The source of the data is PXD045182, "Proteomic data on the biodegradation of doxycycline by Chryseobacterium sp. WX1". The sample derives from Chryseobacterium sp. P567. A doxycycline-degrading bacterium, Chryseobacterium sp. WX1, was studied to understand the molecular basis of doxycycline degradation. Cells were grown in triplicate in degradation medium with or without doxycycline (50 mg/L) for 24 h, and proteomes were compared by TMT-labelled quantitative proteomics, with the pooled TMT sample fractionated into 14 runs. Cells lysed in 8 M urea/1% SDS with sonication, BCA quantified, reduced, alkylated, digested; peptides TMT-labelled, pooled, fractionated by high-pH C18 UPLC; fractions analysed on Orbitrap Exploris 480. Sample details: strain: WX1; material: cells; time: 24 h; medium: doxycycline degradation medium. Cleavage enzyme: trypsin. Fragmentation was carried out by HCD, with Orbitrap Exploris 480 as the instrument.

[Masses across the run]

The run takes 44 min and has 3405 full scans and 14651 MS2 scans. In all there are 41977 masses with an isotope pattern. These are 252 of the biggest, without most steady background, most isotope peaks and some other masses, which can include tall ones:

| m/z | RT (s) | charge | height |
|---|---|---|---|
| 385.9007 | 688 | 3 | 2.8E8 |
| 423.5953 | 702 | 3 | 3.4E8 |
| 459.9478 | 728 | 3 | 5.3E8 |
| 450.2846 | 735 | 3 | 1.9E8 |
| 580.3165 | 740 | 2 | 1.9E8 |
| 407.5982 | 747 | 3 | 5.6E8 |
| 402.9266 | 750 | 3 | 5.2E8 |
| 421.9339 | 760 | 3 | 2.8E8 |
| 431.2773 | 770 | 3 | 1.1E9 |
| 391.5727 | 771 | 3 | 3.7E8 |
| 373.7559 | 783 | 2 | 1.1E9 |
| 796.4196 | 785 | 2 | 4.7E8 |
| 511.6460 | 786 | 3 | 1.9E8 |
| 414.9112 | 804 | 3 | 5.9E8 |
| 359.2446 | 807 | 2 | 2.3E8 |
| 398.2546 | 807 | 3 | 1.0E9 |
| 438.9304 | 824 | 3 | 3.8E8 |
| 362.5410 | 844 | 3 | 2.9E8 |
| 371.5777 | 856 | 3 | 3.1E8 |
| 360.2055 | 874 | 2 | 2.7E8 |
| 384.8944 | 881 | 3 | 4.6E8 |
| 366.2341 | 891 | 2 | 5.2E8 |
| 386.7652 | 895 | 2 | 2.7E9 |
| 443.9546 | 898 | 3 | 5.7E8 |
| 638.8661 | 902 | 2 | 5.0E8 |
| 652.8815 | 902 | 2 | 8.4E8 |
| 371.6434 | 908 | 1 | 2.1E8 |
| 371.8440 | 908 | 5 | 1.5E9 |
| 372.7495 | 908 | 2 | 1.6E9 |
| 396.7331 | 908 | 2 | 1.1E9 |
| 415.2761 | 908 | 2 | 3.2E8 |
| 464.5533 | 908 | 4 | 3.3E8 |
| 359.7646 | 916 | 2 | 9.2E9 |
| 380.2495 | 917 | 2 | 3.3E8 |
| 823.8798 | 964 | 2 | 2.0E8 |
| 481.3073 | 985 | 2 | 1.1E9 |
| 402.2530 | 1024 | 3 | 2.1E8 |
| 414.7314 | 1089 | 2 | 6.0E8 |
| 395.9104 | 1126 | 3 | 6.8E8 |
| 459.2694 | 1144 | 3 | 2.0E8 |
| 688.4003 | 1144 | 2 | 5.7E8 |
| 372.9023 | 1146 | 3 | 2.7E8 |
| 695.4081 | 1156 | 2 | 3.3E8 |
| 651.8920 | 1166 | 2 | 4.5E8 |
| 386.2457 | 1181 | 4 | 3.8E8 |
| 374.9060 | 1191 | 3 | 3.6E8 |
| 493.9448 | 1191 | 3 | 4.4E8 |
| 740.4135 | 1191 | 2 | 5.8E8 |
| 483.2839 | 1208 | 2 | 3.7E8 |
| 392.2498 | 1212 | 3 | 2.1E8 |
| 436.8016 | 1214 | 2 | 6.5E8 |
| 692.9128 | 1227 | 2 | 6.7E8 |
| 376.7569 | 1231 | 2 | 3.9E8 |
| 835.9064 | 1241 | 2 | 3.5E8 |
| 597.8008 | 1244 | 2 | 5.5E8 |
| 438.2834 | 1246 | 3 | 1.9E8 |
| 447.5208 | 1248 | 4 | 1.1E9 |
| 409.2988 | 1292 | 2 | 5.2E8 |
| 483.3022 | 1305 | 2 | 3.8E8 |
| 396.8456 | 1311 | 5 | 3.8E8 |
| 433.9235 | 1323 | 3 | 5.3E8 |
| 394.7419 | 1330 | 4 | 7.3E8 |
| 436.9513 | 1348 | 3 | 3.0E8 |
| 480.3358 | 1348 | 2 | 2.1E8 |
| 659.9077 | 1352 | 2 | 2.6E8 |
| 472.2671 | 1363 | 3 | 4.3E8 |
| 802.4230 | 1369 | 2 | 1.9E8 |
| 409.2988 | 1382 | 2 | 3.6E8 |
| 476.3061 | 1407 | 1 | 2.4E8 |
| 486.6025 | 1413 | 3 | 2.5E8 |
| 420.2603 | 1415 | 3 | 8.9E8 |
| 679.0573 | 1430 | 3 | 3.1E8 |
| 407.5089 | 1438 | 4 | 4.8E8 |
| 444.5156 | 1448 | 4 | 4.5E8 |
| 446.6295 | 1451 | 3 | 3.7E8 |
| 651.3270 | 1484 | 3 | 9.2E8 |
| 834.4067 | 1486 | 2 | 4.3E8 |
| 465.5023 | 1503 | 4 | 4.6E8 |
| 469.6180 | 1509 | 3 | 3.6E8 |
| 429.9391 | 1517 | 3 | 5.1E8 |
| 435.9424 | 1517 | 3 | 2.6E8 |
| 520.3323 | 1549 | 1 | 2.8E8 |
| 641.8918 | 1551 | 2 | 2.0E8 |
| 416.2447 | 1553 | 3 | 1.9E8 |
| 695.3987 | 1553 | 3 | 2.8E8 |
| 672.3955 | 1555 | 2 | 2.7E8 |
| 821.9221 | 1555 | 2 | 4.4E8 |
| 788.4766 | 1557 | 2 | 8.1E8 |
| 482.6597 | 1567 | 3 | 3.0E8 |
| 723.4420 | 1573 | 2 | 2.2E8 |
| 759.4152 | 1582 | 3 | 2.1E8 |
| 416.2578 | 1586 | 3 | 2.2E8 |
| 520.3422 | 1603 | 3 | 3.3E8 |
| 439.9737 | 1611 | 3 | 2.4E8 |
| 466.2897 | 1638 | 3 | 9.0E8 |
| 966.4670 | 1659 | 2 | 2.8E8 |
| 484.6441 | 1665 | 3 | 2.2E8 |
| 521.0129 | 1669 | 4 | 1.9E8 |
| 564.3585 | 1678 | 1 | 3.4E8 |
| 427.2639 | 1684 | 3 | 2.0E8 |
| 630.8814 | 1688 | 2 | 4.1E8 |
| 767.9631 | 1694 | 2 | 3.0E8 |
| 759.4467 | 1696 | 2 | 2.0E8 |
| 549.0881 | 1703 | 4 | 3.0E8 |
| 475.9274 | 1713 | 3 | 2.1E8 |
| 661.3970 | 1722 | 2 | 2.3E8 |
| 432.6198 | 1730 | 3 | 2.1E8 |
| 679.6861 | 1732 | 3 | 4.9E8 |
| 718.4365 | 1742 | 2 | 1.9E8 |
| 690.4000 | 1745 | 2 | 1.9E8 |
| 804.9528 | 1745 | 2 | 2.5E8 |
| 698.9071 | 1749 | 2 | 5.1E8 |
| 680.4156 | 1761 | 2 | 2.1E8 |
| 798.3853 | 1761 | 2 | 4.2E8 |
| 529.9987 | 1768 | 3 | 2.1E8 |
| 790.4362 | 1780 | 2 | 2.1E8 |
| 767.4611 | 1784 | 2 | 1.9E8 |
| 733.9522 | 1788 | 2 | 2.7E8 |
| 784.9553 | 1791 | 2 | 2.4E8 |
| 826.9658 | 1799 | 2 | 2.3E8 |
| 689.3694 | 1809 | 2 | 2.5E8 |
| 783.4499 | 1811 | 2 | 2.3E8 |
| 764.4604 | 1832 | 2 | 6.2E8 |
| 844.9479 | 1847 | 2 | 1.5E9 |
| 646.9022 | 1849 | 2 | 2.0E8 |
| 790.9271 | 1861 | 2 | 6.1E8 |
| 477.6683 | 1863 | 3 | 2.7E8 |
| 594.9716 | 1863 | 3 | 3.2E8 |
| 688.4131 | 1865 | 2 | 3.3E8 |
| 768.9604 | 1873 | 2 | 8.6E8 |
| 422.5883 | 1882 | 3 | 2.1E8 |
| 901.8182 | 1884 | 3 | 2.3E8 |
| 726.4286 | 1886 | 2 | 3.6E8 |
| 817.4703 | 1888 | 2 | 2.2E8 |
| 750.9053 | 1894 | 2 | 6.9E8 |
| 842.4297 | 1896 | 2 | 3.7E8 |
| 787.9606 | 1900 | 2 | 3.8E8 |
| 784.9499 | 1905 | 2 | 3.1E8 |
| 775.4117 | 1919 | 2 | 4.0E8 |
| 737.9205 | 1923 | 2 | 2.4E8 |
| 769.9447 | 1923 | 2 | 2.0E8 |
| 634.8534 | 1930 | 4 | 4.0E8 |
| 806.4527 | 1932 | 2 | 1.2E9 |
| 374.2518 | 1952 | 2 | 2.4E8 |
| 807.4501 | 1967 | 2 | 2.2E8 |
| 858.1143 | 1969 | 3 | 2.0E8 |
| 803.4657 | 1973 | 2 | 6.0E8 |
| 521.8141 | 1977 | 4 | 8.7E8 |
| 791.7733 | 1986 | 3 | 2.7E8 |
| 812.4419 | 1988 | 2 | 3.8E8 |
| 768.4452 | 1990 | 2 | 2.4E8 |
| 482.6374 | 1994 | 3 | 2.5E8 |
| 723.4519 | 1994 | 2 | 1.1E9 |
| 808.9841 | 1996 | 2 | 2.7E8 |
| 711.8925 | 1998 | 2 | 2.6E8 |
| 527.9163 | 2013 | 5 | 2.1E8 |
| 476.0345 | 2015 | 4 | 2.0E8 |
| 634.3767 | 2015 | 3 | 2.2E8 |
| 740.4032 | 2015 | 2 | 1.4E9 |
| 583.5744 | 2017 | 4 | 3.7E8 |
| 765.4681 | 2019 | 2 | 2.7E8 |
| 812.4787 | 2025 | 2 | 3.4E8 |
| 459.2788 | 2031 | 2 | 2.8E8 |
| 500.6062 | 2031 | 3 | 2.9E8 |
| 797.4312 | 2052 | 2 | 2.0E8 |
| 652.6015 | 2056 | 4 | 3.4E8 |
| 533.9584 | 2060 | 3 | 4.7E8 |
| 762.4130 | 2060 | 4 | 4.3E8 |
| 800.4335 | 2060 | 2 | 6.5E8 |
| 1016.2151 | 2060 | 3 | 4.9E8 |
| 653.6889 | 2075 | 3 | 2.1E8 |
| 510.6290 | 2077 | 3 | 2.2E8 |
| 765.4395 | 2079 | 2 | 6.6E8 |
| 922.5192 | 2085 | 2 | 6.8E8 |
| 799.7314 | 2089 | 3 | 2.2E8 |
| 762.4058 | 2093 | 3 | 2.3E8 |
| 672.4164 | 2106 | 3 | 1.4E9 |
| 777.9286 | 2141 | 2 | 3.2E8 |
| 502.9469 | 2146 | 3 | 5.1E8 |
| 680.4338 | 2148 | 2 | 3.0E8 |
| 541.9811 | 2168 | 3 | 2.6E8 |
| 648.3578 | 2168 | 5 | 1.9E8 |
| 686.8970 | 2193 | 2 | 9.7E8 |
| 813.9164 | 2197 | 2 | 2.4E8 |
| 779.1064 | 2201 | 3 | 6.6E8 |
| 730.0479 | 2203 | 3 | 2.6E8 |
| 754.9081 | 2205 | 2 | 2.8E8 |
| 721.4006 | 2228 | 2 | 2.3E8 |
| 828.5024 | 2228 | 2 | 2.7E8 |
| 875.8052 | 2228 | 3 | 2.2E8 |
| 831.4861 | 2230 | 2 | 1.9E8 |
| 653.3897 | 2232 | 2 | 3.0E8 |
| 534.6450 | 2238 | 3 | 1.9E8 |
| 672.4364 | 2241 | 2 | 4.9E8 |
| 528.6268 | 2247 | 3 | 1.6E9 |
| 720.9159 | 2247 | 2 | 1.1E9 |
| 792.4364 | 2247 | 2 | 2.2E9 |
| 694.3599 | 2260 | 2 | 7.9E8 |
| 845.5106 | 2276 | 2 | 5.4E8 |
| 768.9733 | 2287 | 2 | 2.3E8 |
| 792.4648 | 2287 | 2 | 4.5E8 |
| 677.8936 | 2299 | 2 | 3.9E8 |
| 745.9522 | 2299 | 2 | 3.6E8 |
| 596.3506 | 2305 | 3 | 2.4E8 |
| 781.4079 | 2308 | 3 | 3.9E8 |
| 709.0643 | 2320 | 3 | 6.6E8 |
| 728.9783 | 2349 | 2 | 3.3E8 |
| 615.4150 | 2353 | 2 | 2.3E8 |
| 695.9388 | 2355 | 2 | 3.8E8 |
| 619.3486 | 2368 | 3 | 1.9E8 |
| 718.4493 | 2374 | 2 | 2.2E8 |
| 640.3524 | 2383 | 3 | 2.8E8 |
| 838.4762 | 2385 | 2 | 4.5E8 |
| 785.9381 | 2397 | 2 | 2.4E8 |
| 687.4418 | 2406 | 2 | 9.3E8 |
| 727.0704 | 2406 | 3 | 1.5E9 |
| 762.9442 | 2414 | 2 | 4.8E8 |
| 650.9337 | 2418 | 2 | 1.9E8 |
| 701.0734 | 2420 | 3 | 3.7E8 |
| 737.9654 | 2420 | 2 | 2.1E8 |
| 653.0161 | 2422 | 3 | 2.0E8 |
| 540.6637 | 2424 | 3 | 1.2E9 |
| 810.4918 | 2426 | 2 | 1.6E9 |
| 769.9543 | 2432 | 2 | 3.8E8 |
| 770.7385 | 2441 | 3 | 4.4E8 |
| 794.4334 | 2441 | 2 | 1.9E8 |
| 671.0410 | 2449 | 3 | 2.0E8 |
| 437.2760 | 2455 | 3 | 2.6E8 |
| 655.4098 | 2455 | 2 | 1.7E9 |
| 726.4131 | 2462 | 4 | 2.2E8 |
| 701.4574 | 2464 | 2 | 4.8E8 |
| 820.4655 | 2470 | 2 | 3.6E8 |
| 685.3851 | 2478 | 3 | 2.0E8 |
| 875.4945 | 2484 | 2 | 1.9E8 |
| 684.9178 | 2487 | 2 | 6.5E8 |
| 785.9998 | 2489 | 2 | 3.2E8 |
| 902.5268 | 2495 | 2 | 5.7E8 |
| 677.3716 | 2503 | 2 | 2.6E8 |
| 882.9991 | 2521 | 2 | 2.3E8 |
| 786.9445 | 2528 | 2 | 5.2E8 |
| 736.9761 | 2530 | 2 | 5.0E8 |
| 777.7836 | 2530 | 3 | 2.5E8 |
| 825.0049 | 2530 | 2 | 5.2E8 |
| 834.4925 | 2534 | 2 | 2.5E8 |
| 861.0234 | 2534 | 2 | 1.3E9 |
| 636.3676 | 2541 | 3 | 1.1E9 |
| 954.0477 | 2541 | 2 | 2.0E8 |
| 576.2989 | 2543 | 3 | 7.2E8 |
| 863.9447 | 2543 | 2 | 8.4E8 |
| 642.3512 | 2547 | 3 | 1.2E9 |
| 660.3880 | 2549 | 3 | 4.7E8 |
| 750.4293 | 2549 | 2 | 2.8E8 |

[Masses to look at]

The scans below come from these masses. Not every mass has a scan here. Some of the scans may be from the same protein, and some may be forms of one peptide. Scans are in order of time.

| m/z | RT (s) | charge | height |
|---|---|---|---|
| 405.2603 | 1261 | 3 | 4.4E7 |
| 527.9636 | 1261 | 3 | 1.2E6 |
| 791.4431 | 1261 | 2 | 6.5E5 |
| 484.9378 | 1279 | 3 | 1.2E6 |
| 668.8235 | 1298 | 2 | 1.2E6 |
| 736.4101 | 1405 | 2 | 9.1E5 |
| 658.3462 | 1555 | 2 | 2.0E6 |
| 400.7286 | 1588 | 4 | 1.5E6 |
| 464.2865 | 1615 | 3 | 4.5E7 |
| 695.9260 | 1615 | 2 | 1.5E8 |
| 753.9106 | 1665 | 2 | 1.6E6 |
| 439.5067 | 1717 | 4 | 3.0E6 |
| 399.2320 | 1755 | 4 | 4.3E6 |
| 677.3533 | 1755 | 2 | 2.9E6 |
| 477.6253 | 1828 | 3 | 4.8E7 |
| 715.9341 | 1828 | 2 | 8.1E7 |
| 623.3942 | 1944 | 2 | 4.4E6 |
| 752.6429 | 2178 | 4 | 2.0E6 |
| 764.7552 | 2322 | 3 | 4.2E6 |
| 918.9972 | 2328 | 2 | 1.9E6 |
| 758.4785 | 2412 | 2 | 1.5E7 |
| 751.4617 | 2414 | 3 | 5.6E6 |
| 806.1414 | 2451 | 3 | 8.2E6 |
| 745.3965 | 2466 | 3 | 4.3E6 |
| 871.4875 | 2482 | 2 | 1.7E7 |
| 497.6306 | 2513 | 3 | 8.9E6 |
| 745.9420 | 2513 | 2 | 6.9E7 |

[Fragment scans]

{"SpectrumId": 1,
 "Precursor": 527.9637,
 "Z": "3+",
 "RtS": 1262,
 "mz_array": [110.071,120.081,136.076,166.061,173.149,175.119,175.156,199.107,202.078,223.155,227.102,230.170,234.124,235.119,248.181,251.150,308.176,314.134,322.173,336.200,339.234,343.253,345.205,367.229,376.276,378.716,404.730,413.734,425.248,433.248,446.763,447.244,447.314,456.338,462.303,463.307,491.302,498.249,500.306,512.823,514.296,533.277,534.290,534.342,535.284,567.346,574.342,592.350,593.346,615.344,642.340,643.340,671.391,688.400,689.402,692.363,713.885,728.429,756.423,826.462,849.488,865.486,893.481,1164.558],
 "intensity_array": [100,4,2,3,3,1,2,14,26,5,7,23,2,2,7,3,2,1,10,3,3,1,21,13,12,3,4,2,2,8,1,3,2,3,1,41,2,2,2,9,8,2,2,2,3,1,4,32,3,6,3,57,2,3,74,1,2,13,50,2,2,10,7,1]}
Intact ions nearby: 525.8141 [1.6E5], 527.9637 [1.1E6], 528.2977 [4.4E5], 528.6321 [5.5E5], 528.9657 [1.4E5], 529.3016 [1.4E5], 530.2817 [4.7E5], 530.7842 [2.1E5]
Leading candidate: [TMT6plex]-HFELHPESK[TMT6plex] 0.99
Peak identities: immonium H at 110.071, y4+ at 689.402, b3+ at 643.340, b4+ at 756.423, y2+ at 463.307, y3+ at 592.350, tag ion at 230.170, y4++ at 345.205, internal PE-CO at 199.107, a4+ at 728.429, b1+ at 367.229, y1+ at 376.276, b3++ at 322.173, a5+ at 865.486, b2+ at 514.296, internal PE at 227.102, b5+ at 893.481, a3+ at 615.344, internal LH-CO at 223.155, y3-H2O+ at 574.342, immonium F at 120.081, y5-H2O++ at 404.730, internal LH at 251.150, a1+ at 339.234, b5++ at 447.244, y4-H2O++ at 336.200, b4++ at 378.716, y4-H2O+ at 671.391, y5++ at 413.734, y5+ at 826.462, internal HP at 235.119, internal PES at 314.134

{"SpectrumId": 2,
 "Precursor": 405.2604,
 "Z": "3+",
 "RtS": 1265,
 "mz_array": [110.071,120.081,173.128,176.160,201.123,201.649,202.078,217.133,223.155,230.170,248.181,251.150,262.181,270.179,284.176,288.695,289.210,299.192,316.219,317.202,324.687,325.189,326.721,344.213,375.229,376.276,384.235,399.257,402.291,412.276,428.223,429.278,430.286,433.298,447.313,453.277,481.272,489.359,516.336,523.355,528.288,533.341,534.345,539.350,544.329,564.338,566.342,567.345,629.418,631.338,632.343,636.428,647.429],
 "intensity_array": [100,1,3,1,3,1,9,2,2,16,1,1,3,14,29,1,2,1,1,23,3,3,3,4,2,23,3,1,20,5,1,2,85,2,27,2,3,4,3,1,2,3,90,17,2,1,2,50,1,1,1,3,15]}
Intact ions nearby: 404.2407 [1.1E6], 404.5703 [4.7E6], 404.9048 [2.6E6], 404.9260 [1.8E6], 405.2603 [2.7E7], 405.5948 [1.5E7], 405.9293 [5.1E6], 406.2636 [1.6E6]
Leading candidate: [TMT6plex]-SIHISAK[TMT6plex] 0.99
Peak identities: immonium H at 110.071, y3+ at 534.345, b2+ at 430.286, b3+ at 567.345, b3++ at 284.176, y2+ at 447.313, y1+ at 376.276, b1+ at 317.202, a2+ at 402.291, a3+ at 539.350, tag ion at 230.170, y4+ at 647.429, b2-H2O+ at 412.276, b5++ at 384.235, y3-H2O+ at 516.336, internal IS at 201.123, internal IS-CO at 173.128, b5-H2O++ at 375.229, internal IH-CO at 223.155, a1+ at 289.210, internal IH at 251.150, precursor-H2O+++ at 399.257, y4-H2O+ at 629.418

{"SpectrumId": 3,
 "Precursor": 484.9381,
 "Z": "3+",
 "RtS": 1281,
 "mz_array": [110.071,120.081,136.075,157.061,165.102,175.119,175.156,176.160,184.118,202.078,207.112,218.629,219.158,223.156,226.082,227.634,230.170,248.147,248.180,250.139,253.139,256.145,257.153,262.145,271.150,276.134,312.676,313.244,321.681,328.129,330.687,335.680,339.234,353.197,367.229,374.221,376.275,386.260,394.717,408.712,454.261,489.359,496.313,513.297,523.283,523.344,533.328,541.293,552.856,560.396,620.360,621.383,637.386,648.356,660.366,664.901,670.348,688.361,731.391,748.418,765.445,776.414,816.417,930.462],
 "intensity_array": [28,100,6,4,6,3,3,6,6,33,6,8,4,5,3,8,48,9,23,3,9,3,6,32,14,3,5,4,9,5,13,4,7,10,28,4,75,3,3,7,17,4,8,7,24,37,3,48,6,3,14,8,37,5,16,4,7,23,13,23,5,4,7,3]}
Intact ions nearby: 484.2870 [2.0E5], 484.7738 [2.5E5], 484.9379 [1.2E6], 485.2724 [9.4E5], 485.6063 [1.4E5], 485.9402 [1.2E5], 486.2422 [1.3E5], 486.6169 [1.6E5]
Leading candidate: [TMT6plex]-HSSFQNFK[TMT6plex] 0.99
Peak identities: immonium F at 120.081, y1+ at 376.275, tag ion at 230.170, b3+ at 541.293, y3+ at 637.386, y2+ at 523.344, b3-H2O++ at 262.145, b1+ at 367.229, immonium H at 110.071, b3-H2O+ at 523.283, y4-NH3+ at 748.418, b4+ at 688.361, b2+ at 454.261, a4+ at 660.366, b3++ at 271.150, y3-NH3+ at 620.360, b2-H2O++ at 218.629, b2++ at 227.634, a1+ at 339.234, a3+ at 513.297, b5++ at 408.712, b5+ at 816.417, b4-H2O+ at 670.348, b1++ at 184.118, y4+ at 765.445, b4-H2O++ at 335.680, internal FQ at 276.134, b6+ at 930.462

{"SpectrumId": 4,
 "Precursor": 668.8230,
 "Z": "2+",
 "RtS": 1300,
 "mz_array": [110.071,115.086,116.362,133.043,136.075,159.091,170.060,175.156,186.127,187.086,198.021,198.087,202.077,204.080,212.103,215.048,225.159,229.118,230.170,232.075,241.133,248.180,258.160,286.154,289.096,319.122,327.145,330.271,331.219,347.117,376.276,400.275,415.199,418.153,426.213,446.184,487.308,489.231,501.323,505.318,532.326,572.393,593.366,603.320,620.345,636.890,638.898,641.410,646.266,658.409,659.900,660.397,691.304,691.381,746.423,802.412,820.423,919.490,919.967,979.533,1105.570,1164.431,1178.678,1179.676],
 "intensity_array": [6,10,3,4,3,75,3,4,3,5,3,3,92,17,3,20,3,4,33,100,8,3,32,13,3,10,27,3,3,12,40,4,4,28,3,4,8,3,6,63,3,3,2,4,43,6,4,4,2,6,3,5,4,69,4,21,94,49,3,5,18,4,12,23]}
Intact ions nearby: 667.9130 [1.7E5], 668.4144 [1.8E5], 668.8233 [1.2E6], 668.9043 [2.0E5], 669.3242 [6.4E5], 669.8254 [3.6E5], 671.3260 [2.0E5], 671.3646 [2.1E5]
Leading candidate: AC[Carbamidomethyl]WVEADEK[TMT6plex] 0.99
Peak identities: b2+ at 232.075, y5+ at 820.423, immonium W at 159.091, y4+ at 691.381, y2+ at 505.318, y6+ at 919.490, y3+ at 620.345, y1+ at 376.276, tag ion at 230.170, internal WV-CO at 258.160, b3+ at 418.153, y5-H2O+ at 802.412, y7+ at 1105.570, a2+ at 204.080, internal WV at 286.154, internal C[Carbamidomethyl]W at 347.117, internal C[Carbamidomethyl]W-CO at 319.122, y2-H2O+ at 487.308, internal VE at 229.118, y3-NH3+ at 603.320, immonium C(cam) at 133.043, internal C[Carbamidomethyl]WV at 446.184, internal WVE at 415.199, b5+ at 646.266

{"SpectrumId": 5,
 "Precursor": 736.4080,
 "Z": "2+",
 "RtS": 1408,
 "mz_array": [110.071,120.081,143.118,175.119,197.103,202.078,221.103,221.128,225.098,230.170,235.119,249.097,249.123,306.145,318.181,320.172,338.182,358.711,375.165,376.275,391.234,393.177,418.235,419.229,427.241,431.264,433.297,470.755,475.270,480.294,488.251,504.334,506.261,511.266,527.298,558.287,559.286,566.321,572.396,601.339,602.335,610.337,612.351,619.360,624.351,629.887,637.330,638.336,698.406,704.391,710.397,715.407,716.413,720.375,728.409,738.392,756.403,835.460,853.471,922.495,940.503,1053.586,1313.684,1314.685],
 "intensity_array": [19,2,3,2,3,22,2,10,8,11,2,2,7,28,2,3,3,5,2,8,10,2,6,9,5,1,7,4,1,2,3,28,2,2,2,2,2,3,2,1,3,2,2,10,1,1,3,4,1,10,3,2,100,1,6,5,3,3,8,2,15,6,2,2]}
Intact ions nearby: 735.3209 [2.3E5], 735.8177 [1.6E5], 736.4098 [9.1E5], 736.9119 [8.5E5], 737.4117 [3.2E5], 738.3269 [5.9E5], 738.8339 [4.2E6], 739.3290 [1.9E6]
Leading candidate: TFGIISHPDAGK[TMT6plex] 0.99
Peak identities: y5+ at 716.413, y3+ at 504.334, b3+ at 306.145, immonium H at 110.071, y7+ at 940.503, tag ion at 230.170, y4+ at 619.360, a4+ at 391.234, a2+ at 221.128, b4+ at 419.229, internal SH at 225.098, y1+ at 376.275, b2+ at 249.123, y2+ at 433.297, y8+ at 1053.586, y6-H2O++ at 418.235, a7+ at 728.409, b7-H2O+ at 738.392, y6++ at 427.241, y7++ at 470.755, internal ISH at 338.182, internal ISH-H2O at 320.172, internal SH-CO at 197.103, y4-NH3+ at 602.335, b7+ at 756.403, y10++ at 612.351, internal FGI at 318.181, y8++ at 527.298, immonium F at 120.081, internal HP at 235.119, y7-H2O+ at 922.495, y5-H2O+ at 698.406, b6-H2O+ at 601.339, internal FGII at 431.264

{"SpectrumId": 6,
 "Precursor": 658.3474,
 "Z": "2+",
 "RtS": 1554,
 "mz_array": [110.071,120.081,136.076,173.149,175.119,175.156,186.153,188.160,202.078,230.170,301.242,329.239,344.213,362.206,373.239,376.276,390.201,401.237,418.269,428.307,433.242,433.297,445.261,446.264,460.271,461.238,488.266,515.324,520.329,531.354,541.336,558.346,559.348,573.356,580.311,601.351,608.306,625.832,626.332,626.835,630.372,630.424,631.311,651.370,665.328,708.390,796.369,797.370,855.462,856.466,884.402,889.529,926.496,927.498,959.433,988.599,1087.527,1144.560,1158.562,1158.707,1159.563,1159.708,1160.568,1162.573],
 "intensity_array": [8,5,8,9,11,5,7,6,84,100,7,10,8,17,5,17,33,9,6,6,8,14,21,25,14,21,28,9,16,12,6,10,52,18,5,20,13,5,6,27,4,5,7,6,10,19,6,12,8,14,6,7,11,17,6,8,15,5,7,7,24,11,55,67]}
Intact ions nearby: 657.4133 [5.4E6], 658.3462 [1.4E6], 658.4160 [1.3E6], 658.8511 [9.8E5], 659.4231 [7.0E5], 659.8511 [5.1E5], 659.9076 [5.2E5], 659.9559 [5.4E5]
Leading candidate: [TMT6plex]-C[Carbamidomethyl]AFGMSGK[TMT6plex] 0.99
Peak identities: tag ion at 230.170, b1+ at 390.201, b2+ at 461.238, y5+ at 708.390, a1+ at 362.206, y1+ at 376.276, y3+ at 520.329, y2+ at 433.297, b3+ at 608.306, y7+ at 926.496, b4+ at 665.328, a2+ at 433.242, y6+ at 855.462, b5+ at 796.369, y4+ at 651.370, immonium F at 120.081, a3+ at 580.311

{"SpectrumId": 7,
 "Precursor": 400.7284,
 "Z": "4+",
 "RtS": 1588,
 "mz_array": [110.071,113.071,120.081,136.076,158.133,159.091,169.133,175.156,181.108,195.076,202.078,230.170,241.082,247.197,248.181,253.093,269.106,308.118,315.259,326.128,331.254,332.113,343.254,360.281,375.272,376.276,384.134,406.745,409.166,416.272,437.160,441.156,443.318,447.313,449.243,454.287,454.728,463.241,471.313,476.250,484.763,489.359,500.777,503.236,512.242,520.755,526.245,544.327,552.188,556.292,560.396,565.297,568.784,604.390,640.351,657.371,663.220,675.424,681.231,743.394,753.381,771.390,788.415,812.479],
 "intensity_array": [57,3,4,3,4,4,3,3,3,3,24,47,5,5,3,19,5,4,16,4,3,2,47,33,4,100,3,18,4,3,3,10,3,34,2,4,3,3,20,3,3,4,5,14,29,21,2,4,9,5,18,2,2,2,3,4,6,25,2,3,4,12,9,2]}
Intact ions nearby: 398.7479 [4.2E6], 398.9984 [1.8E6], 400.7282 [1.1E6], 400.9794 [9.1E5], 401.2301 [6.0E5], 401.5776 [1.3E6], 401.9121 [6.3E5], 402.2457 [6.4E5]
Leading candidate: [TMT6plex]-LQEGMHN[Deamidated]LAK[TMT6plex] 0.99
Peak identities: y1+ at 376.276, immonium H at 110.071, tag ion at 230.170, b1+ at 343.254, y2+ at 447.313, b7-NH3++ at 512.242, y4+ at 675.424, b7++ at 520.755, b2+ at 471.313, internal HN[Deamidated] at 253.093, y5++ at 406.745, y3+ at 560.396, a1+ at 315.259, b5-NH3+ at 771.390, internal GMHN[Deamidated] at 441.156, b5+ at 788.415, y7++ at 500.777, y8-H2O++ at 556.292, internal MH at 269.106, b4+ at 657.371, internal GMH at 326.128, b2-NH3+ at 454.287, b6++ at 463.241, b6-NH3++ at 454.728, a2+ at 443.318, internal MHN[Deamidated] at 384.134, b4-NH3+ at 640.351, b8-NH3++ at 568.784, y8++ at 565.297, y5+ at 812.479

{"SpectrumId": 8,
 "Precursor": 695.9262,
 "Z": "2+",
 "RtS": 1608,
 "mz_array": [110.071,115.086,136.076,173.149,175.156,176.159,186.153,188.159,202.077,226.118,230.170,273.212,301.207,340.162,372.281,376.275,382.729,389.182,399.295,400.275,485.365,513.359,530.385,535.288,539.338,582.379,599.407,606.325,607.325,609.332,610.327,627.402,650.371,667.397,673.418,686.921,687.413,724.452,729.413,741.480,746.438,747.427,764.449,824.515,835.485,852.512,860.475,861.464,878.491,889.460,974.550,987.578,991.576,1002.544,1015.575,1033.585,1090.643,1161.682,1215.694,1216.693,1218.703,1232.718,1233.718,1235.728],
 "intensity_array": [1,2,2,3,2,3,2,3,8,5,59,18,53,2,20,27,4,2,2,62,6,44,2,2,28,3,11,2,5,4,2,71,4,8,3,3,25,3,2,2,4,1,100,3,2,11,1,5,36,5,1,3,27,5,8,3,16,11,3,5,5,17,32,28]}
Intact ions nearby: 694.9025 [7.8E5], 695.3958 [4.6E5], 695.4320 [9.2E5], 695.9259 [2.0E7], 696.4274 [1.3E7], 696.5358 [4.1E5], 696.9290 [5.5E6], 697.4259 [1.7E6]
Leading candidate: [TMT6plex]-AVLNPQYK[TMT6plex] 0.99
Peak identities: y4+ at 764.449, b4+ at 627.402, b2+ at 400.275, tag ion at 230.170, b1+ at 301.207, b3+ at 513.359, y5+ at 878.491, y2+ at 539.338, y1+ at 376.275, y6+ at 991.576, precursor-NH3++ at 687.413, a2+ at 372.281, a1+ at 273.212, y7+ at 1090.643, b6+ at 852.512, a4+ at 599.407, y3+ at 667.397, b7+ at 1015.575, a3+ at 485.365, y5-NH3+ at 861.464, internal PQ at 226.118, y4++ at 382.729, y3-NH3+ at 650.371, y4-H2O+ at 746.438, a6+ at 824.515, a7+ at 987.578, precursor-H2O++ at 686.921, b5+ at 724.452, b6-NH3+ at 835.485, internal NPQ at 340.162, internal PQY at 389.182, immonium Y at 136.076, y4-NH3+ at 747.427, y6-NH3+ at 974.550

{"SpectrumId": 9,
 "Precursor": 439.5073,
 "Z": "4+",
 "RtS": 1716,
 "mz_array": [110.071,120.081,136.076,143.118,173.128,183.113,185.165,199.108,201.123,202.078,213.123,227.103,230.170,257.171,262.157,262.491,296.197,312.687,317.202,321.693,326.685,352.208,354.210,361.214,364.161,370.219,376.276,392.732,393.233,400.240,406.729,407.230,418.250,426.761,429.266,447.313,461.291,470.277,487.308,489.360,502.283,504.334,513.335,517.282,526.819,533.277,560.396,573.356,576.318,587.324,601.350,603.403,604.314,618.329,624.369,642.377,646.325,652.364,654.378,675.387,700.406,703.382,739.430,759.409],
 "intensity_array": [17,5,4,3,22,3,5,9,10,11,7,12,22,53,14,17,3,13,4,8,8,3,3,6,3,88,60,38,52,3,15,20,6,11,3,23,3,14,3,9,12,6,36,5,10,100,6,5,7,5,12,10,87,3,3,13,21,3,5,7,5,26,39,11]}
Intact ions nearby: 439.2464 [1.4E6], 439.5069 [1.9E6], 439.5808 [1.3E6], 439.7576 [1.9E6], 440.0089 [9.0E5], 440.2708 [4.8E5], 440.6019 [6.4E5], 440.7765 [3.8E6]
Leading candidate: not identified

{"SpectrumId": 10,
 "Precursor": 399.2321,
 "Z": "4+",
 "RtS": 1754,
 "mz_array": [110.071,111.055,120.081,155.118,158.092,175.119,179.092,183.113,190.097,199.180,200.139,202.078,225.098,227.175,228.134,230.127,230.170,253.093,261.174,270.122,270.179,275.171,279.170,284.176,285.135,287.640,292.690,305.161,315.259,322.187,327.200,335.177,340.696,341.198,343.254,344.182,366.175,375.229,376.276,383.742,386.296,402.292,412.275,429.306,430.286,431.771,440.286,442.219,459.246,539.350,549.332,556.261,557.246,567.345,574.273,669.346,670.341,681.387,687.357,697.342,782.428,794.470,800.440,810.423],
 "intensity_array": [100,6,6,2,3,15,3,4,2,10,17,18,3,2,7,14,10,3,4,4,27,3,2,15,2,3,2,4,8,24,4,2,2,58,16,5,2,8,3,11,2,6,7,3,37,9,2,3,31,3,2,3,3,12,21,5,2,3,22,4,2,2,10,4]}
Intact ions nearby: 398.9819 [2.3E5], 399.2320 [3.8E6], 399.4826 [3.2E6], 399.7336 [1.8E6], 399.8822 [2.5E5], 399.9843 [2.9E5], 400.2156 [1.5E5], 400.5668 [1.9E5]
Leading candidate: [TMT6plex]-ISHNLIIDHFR 0.99
Peak identities: immonium H at 110.071, b4++ at 341.198, b2+ at 430.286, y3+ at 459.246, y2+ at 322.187, y5+ at 687.357, y4+ at 574.273, internal NL-CO at 200.139, b1+ at 343.254, y1+ at 175.119, b3++ at 284.176, y3++ at 230.127, b3+ at 567.345, internal LI-CO at 199.180, tag ion at 230.170, y6+ at 800.440, a1+ at 315.259, internal NL at 228.134, b2-H2O+ at 412.275, immonium F at 120.081, a2+ at 402.292, y5-H2O+ at 669.346, y5++ at 344.182, y2-NH3+ at 305.161, a3+ at 539.350, internal DH at 253.093, b4+ at 681.387, y4++ at 287.640, y4-H2O+ at 556.261, y4-NH3+ at 557.246, y3-NH3+ at 442.219, y1-NH3+ at 158.092, b3-H2O++ at 275.171, internal SH at 225.098, internal HF at 285.135, y5-H2O++ at 335.177, internal LI at 227.175, y6-H2O+ at 782.428, internal IDH at 366.175, b5+ at 794.470, b3-H2O+ at 549.332

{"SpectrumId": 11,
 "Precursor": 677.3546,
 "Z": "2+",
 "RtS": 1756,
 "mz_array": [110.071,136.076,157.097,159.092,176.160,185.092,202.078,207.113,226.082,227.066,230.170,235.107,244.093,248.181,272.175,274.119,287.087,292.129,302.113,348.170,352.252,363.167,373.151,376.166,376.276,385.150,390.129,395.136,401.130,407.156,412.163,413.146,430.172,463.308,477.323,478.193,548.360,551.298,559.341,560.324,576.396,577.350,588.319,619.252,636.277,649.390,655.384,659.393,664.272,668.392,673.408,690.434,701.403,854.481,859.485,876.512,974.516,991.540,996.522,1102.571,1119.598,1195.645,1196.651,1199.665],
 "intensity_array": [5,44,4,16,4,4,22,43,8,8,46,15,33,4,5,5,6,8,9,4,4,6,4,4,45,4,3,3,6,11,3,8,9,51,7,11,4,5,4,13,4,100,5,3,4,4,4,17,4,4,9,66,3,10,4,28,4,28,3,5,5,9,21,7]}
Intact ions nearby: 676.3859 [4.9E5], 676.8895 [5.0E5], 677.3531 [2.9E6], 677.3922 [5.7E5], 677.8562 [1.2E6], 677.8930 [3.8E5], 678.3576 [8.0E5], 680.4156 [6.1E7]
Leading candidate: AYQDWLNSK[TMT6plex] 0.99
Peak identities: y3+ at 577.350, y4+ at 690.434, y2+ at 463.308, tag ion at 230.170, y1+ at 376.276, immonium Y at 136.076, a2+ at 207.113, internal QD at 244.093, y6+ at 991.540, y5+ at 876.512, immonium W at 159.092, b2+ at 235.107, y3-NH3+ at 560.324, internal YQD at 407.156, b4+ at 478.193, y4-NH3+ at 673.408, internal QDW at 430.172, internal DW at 302.113, internal YQ at 292.129, b3+ at 363.167, y7-NH3+ at 1102.571, internal DW-CO at 274.119, y7+ at 1119.598, y7-H2O++ at 551.298, y5-NH3+ at 859.485, y3-H2O+ at 559.341, a5+ at 636.277, y6-NH3+ at 974.516, b5+ at 664.272

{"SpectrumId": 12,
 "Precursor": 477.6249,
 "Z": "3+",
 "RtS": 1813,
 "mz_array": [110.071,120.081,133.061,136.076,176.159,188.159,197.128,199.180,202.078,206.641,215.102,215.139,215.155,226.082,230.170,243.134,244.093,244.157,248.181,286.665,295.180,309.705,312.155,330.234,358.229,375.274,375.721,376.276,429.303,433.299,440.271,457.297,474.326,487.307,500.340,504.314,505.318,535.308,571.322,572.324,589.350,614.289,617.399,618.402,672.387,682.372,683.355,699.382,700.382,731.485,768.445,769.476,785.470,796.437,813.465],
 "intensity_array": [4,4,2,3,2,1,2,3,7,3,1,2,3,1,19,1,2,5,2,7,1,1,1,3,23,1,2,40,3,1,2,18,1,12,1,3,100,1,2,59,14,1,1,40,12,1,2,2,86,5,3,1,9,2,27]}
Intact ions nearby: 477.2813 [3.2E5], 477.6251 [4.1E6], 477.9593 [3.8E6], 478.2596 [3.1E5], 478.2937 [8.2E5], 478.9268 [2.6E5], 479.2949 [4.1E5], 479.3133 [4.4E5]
Leading candidate: [TMT6plex]-QVDQLIEK[TMT6plex] 0.99
Peak identities: y2+ at 505.318, b4+ at 700.382, b3+ at 572.324, y3+ at 618.402, y1+ at 376.276, b5+ at 813.465, b1+ at 358.229, tag ion at 230.170, b2+ at 457.297, a4+ at 672.387, y2-H2O+ at 487.307, a5+ at 785.470, y4+ at 731.485, y2-H2O++ at 244.157, a1+ at 330.234, a2+ at 429.303, internal IE-CO at 215.139, internal DQ at 244.093, b5-NH3+ at 796.437, b4-NH3+ at 683.355, b2-NH3+ at 440.271, b4-H2O+ at 682.372, internal IE at 243.134, internal VD at 215.102, y3++ at 309.705

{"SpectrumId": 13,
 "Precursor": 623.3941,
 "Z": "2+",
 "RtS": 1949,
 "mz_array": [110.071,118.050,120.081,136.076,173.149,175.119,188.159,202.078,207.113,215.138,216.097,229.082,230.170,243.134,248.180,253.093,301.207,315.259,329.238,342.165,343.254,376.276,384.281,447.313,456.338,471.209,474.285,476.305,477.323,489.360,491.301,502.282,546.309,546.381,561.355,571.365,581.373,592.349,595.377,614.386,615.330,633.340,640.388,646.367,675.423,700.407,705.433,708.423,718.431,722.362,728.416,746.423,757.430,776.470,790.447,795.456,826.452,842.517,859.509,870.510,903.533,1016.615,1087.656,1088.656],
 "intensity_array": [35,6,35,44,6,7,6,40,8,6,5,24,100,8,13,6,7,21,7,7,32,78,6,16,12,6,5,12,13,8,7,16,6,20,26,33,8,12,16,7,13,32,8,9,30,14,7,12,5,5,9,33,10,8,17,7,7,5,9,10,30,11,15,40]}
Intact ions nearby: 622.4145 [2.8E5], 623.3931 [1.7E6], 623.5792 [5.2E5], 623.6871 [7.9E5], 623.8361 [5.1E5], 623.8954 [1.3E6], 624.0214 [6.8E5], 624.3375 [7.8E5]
Leading candidate: [TMT6plex]-LIDEGLK[TMT6plex] 0.50; or [TMT6plex]-LLDEGLK[TMT6plex] 0.50
Peak identities (first sequence): tag ion at 230.170, y1+ at 376.276, b3+ at 571.365, b1+ at 343.254, y4+ at 675.423, y6+ at 903.533, a1+ at 315.259, y3+ at 546.381, y5+ at 790.447, b4+ at 700.407, b2+ at 456.338, b5+ at 757.430, b6+ at 870.510, y2+ at 489.360, precursor-H2O++ at 614.386, a6+ at 842.517

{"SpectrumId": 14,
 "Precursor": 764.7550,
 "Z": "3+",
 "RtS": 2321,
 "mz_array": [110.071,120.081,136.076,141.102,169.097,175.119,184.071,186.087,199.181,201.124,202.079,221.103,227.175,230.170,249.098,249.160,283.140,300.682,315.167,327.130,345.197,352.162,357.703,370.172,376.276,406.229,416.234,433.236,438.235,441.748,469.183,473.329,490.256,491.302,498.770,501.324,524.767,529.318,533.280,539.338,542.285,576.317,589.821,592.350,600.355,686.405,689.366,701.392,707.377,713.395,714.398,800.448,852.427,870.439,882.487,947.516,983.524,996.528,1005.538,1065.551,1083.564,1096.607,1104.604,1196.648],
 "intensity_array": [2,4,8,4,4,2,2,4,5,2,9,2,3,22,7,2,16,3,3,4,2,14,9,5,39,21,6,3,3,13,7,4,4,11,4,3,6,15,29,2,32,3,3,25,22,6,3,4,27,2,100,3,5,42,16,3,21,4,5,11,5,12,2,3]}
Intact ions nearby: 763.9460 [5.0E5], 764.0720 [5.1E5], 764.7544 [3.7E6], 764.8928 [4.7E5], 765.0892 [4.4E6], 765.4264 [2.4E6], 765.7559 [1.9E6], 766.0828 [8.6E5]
Leading candidate: [TMT6plex]-DAIANPANSLLIYDTDK[TMT6plex] 0.99
Peak identities: b5+ at 714.398, y5+ at 870.439, y1+ at 376.276, y4+ at 707.377, y3+ at 592.350, b4+ at 600.355, tag ion at 230.170, y6+ at 983.524, b7+ at 882.487, internal ANP at 283.140, b3+ at 529.318, y7+ at 1096.607, y2+ at 491.302, b9-H2O+ at 1065.551, immonium Y at 136.076, a5+ at 686.405, b2+ at 416.234, internal LL-CO at 199.181, b9+ at 1083.564, internal PANS at 370.172, y5-H2O+ at 852.427, internal PA at 169.097, internal AN at 186.087, b8+ at 996.528, internal PA-CO at 141.102, y4-H2O+ at 689.366, b10+ at 1196.648, internal LL at 227.175, a3+ at 501.324, internal NSL at 315.167, b1+ at 345.197, internal SL at 201.124

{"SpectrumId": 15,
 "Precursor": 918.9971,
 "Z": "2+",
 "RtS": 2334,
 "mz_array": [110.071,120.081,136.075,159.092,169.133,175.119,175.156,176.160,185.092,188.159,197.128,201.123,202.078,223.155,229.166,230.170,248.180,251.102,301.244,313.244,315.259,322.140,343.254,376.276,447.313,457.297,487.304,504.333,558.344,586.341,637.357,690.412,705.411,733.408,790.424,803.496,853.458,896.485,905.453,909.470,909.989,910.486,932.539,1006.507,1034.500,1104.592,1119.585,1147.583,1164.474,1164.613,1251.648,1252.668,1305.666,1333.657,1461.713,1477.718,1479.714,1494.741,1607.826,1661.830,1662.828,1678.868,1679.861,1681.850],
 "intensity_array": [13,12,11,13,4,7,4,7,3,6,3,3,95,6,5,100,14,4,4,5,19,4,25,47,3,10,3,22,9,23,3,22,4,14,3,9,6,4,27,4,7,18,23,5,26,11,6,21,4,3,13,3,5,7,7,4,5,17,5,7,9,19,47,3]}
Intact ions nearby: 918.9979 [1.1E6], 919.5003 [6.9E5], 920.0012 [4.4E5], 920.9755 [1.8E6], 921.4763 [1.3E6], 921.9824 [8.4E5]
Leading candidate: [TMT6plex]-INEFGDELWQK[TMT6plex] 0.75; or [TMT6plex]-LNEFGDELWQK[TMT6plex] 0.25
Peak identities (first sequence): tag ion at 230.170, y1+ at 376.276, b6+ at 905.453, b7+ at 1034.500, b1+ at 343.254, b3+ at 586.341, y5+ at 932.539, y2+ at 504.333, y3+ at 690.412, b8+ at 1147.583, a1+ at 315.259, precursor-NH3++ at 910.486, y10+ at 1494.741, b4+ at 733.408, y8+ at 1251.648, immonium W at 159.092, immonium F at 120.081, y7+ at 1104.592, b2+ at 457.297, a3+ at 558.344, y4+ at 803.496, b9+ at 1333.657, precursor-H2O++ at 909.989, b10+ at 1461.713, a8+ at 1119.585, a7+ at 1006.507, a9+ at 1305.666, a4+ at 705.411, y10-NH3+ at 1477.718, b5+ at 790.424, y2-NH3+ at 487.304

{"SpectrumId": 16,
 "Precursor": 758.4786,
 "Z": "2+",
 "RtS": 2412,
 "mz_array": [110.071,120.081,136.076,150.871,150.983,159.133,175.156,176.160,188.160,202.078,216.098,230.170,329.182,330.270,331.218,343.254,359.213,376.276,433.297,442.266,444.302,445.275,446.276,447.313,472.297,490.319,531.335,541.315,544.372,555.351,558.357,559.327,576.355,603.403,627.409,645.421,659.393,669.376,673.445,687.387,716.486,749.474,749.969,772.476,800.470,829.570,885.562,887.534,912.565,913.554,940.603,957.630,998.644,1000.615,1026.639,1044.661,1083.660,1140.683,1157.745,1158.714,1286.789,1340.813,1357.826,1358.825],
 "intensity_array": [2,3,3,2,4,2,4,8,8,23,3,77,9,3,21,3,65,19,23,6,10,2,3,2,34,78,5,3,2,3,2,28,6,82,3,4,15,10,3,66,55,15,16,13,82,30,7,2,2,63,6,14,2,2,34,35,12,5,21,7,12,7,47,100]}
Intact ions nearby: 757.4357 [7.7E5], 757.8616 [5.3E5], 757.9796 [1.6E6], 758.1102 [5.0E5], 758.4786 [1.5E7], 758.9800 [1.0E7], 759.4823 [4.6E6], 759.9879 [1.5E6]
Leading candidate: [TMT6plex]-ELSQLILGGK[TMT6plex] 0.99
Peak identities: y4+ at 603.403, b5+ at 800.470, y3+ at 490.319, tag ion at 230.170, b4+ at 687.387, b1+ at 359.213, b6+ at 913.554, y5+ at 716.486, y8+ at 1044.661, b7+ at 1026.639, b2+ at 472.297, y6+ at 829.570, b3+ at 559.327, y2+ at 433.297, y9+ at 1157.745, a1+ at 331.218, y1+ at 376.276, precursor-NH3++ at 749.969, a4+ at 659.393, precursor-H2O++ at 749.474, y7+ at 957.630, a5+ at 772.476, b8+ at 1083.660, b4-H2O+ at 669.376, a2+ at 444.302, internal LSQ at 329.182, a6+ at 885.562, y7-NH3+ at 940.603, internal LSQL at 442.266, b9+ at 1140.683, a3+ at 531.335, b3-H2O+ at 541.315, internal SQ at 216.098, a7+ at 998.644

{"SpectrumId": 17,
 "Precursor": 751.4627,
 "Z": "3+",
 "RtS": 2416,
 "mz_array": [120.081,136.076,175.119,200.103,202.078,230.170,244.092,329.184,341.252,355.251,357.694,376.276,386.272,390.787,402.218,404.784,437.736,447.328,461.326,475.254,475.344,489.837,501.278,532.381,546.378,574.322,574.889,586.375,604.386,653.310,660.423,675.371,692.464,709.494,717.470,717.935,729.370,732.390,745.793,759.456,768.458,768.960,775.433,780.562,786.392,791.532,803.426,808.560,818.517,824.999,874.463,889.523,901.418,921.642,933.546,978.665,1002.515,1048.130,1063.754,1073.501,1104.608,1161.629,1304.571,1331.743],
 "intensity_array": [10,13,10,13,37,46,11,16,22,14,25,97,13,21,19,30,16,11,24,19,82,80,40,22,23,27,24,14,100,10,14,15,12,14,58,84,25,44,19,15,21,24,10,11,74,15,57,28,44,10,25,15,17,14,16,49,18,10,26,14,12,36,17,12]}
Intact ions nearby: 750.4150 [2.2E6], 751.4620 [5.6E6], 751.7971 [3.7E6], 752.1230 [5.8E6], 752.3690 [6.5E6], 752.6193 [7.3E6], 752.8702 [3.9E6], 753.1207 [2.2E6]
Leading candidate: no peptide assigned
Seems to contain ions of: [TMT6plex]-NMVTGAAQMDGAILVC[Carbamidomethyl]AATDGPMPQTR, 4+, precursor 752.12. Ions: y1+ at 175.119, b2+ at 475.254, y4+ at 501.278, b3+ at 574.322, b4+ at 675.371, y6+ at 729.370, b5+ at 732.390, y7+ at 786.392, b6+ at 803.426, b7+ at 874.463, y8+ at 901.418, y10+ at 1073.501, y12+ at 1304.571

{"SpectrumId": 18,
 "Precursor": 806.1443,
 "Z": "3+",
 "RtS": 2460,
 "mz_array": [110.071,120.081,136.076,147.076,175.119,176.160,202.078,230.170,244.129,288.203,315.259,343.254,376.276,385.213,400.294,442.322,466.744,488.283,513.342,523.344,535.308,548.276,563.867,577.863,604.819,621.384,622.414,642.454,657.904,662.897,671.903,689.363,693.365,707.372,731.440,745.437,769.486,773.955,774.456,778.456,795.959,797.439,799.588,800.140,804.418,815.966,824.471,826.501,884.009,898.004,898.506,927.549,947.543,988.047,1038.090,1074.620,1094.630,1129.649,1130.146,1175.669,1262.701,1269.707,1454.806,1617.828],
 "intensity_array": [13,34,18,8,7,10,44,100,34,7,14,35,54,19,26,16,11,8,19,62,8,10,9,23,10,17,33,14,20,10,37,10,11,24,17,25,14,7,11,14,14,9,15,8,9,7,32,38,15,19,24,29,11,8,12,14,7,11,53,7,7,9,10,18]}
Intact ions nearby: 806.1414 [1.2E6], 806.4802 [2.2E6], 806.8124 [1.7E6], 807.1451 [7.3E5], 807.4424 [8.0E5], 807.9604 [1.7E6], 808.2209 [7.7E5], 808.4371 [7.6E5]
Leading candidate: [TMT6plex]-LVK[TMT6plex]PEESTFTGFVFK[TMT6plex] 0.99
Peak identities: tag ion at 230.170, y2+ at 523.344, y1+ at 376.276, y5+ at 826.501, b8++ at 671.903, b1+ at 343.254, immonium F at 120.081, y3+ at 622.414, b11++ at 824.471, y6+ at 927.549, b3++ at 400.294, b9++ at 745.437, b12++ iso1 at 898.506, b6++ at 577.863, b12++ at 898.004, b5++ at 513.342, y12+ at 1617.828, b7++ at 621.384, b2+ at 442.322, b3+ at 799.588, y7+ at 1074.620, a1+ at 315.259, b10++ at 795.959, y4+ at 769.486, b13++ at 947.543, b8-H2O++ at 662.897, y13++ at 988.047, precursor-H2O+++ at 800.140, y9+ at 1262.701, b11-NH3++ at 815.966, y8+ at 1175.669

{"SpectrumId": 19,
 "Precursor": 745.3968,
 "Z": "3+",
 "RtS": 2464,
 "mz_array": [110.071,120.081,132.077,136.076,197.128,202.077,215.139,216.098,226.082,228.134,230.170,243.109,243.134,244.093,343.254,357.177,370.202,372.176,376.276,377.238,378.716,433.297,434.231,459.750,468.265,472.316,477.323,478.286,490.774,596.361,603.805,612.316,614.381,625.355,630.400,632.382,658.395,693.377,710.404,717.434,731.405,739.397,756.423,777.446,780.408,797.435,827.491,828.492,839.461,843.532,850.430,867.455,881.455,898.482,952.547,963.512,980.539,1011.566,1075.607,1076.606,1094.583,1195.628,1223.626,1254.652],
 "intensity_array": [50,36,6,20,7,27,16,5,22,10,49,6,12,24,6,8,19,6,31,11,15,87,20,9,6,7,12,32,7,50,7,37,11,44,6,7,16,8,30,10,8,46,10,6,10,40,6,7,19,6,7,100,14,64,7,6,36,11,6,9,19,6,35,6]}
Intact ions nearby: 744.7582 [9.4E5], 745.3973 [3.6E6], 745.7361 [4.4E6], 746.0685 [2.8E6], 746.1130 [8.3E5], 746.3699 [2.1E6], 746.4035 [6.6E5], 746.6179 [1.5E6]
Leading candidate: [TMT6plex]-FTFNQLNEITSNYGK[TMT6plex] 0.99
Peak identities: b5+ at 867.455, y2+ at 433.297, y6+ at 898.482, y3+ at 596.361, tag ion at 230.170, b4+ at 739.397, b3+ at 625.355, y5+ at 797.435, b6+ at 980.539, immonium F at 120.081, b8+ at 1223.626, b2+ at 478.286, y1+ at 376.276, y4+ at 710.404, internal NE at 244.093, internal NE-H2O at 226.082, immonium Y at 136.076, a5+ at 839.461, b7+ at 1094.583, internal IT at 215.139, y6-NH3+ at 881.455, internal EI at 243.134, b1+ at 377.238, y7+ at 1011.566, y5-NH3+ at 780.408, internal LN at 228.134, y4-NH3+ at 693.377, internal LNE at 357.177, a6+ at 952.547, internal IT-H2O at 197.128, b5-NH3+ at 850.430, internal NQ at 243.109, b6-NH3+ at 963.512, y9+ at 1254.652, a8+ at 1195.628, internal NE-CO at 216.098

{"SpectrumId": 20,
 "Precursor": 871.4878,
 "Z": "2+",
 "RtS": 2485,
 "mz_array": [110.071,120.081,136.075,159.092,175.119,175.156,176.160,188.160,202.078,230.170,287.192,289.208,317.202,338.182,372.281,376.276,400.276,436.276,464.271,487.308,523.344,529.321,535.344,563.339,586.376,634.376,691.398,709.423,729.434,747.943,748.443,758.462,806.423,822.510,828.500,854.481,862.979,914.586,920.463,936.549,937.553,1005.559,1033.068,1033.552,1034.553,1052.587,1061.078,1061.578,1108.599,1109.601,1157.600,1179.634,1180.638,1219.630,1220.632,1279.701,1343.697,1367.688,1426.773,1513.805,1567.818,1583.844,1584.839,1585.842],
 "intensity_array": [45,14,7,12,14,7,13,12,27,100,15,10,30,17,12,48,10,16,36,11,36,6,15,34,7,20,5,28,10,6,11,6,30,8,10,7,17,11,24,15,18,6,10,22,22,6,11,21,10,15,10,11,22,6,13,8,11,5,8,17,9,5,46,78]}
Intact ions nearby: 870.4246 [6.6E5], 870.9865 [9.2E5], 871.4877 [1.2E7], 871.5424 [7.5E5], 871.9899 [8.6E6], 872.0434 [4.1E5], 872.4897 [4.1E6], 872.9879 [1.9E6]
Leading candidate: [TMT6plex]-GISVATSVLAFEYR 0.90
Peak identities: tag ion at 230.170, precursor-NH3++ at 862.979, y2+ at 338.182, b1+ at 287.192, immonium F at 120.081, y1+ at 175.119, a2+ at 372.281, b3+ at 487.308, b2+ at 400.276, immonium Y at 136.075, b4+ at 586.376, b6+ at 758.462

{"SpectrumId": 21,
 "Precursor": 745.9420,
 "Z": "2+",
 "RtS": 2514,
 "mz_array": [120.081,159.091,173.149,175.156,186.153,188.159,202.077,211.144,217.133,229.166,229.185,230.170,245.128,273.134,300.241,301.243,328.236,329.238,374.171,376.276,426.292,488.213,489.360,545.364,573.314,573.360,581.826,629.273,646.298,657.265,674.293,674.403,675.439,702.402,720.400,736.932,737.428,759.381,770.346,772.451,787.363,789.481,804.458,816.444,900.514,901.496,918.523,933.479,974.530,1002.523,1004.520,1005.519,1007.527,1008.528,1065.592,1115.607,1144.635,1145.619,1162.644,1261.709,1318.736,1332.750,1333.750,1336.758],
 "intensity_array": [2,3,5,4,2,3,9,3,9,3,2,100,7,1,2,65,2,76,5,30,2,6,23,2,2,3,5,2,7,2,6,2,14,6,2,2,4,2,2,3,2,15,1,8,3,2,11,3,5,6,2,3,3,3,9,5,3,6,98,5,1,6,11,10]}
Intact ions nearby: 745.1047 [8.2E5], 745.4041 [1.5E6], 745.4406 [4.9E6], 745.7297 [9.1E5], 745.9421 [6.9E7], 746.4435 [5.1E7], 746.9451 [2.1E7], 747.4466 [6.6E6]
Leading candidate: [TMT6plex]-VPFENWLK[TMT6plex] 0.99
Peak identities: tag ion at 230.170, y7+ at 1162.644, b1+ at 329.238, a1+ at 301.243, y1+ at 376.276, y2+ at 489.360, y4+ at 789.481, y3+ at 675.439, y5+ at 918.523, y6+ at 1065.592, internal PF-CO at 217.133, b5+ at 816.444, internal PF at 245.128, b4+ at 702.402, internal PFEN at 488.213, b6+ at 1002.523, y7-NH3+ at 1145.619, internal PFENW at 674.293, y7++ at 581.826, internal PFE at 374.171, b7+ at 1115.607, a6+ at 974.530, precursor-NH3++ at 737.428, immonium W at 159.091, y5-H2O+ at 900.514, b3+ at 573.360, y7-H2O+ at 1144.635, y4-NH3+ at 772.451, immonium F at 120.081, b2+ at 426.292, y7-NH3++ at 573.314, a4+ at 674.403, precursor-H2O++ at 736.932, a3+ at 545.364, y5-NH3+ at 901.496

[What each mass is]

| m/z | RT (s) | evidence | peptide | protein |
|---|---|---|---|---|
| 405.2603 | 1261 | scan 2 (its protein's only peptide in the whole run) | [TMT6plex]-SIHISAK[TMT6plex] | deoD (rests on one peptide) |
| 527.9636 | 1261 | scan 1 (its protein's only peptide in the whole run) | [TMT6plex]-HFELHPESK[TMT6plex] | T9SS C-terminal target domain-containing protein (A0AAD1DUL3) (rests on one peptide) |
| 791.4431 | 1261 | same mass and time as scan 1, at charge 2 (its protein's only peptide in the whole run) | [TMT6plex]-HFELHPESK[TMT6plex] | T9SS C-terminal target domain-containing protein (A0AAD1DUL3) (rests on one peptide) |
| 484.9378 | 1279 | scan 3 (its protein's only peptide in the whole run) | [TMT6plex]-HSSFQNFK[TMT6plex] | Uncharacterized protein (A0ABM8KAF9) (rests on one peptide) |
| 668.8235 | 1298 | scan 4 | AC[Carbamidomethyl]WVEADEK[TMT6plex] | prfC |
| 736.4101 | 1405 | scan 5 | TFGIISHPDAGK[TMT6plex] | prfC |
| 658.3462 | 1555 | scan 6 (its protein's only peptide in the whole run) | [TMT6plex]-C[Carbamidomethyl]AFGMSGK[TMT6plex] | Oxidoreductase (A0AAD0YW70) (rests on one peptide) |
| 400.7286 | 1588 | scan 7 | [TMT6plex]-LQEGMHN[Deamidated]LAK[TMT6plex] | Glycosyltransferase (A0A411DR49) |
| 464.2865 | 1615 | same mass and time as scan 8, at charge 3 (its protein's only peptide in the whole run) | [TMT6plex]-AVLNPQYK[TMT6plex] | DUF3945 domain-containing protein (A0A1N7QJ22) (rests on one peptide) |
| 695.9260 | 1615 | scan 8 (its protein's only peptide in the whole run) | [TMT6plex]-AVLNPQYK[TMT6plex] | DUF3945 domain-containing protein (A0A1N7QJ22) (rests on one peptide) |
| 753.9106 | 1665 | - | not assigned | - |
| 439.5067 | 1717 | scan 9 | not assigned | - |
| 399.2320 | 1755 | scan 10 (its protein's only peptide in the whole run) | [TMT6plex]-ISHNLIIDHFR | Sigma-70 family RNA polymerase sigma factor (A0AAD1DXY6) (rests on one peptide) |
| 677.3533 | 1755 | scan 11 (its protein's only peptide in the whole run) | AYQDWLNSK[TMT6plex] | mltG (rests on one peptide) |
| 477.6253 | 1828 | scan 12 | [TMT6plex]-QVDQLIEK[TMT6plex] | T9SS type A sorting domain-containing protein (A0A411DJF3) |
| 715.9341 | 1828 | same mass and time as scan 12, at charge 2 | [TMT6plex]-QVDQLIEK[TMT6plex] | T9SS type A sorting domain-containing protein (A0A411DJF3) |
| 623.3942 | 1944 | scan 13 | [TMT6plex]-LIDEGLK[TMT6plex] (I or L uncertain) | Glycosyltransferase (A0A411DR49) |
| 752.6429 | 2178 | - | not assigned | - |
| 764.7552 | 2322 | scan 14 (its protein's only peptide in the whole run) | [TMT6plex]-DAIANPANSLLIYDTDK[TMT6plex] | Uncharacterized protein (A0A411DMN3) (rests on one peptide) |
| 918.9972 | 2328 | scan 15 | [TMT6plex]-INEFGDELWQK[TMT6plex] (I or L uncertain) | T9SS type A sorting domain-containing protein (A0A411DJF3) |
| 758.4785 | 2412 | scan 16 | [TMT6plex]-ELSQLILGGK[TMT6plex] | T9SS type A sorting domain-containing protein (A0A411DJF3) |
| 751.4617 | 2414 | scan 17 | not assigned | - |
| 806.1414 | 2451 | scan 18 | [TMT6plex]-LVK[TMT6plex]PEESTFTGFVFK[TMT6plex] | prfC |
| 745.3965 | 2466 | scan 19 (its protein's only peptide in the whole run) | [TMT6plex]-FTFNQLNEITSNYGK[TMT6plex] | alpha-L-fucosidase (A0A411DMA7) (rests on one peptide) |
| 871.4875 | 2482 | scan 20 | [TMT6plex]-GISVATSVLAFEYR | prfC |
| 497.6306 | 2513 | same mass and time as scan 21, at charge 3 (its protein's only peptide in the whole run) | [TMT6plex]-VPFENWLK[TMT6plex] | WG repeat-containing protein (A0A411DIK7) (rests on one peptide) |
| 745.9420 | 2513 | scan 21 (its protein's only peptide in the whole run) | [TMT6plex]-VPFENWLK[TMT6plex] | WG repeat-containing protein (A0A411DIK7) (rests on one peptide) |

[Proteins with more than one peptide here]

- Scans 4, 5, 18 and 20: 4 peptides of Peptide chain release factor 3 (prfC, A0A411DLG4, Chryseobacterium indologenes). These scans cover residues 13-24, 65-78, 286-300 and 469-477 of its 531 residues.
- Scans 7 and 13: 2 peptides of Glycosyltransferase (EU348_17405, A0A411DR49, Chryseobacterium indologenes). These scans cover residues 163-172 and 234-240 of its 382 residues.
- Scans 12, 15 and 16: 3 peptides of T9SS type A sorting domain-containing protein (EU348_04540, A0A411DJF3, Chryseobacterium indologenes). These scans cover residues 137-147, 197-206 and 457-464 of its 542 residues.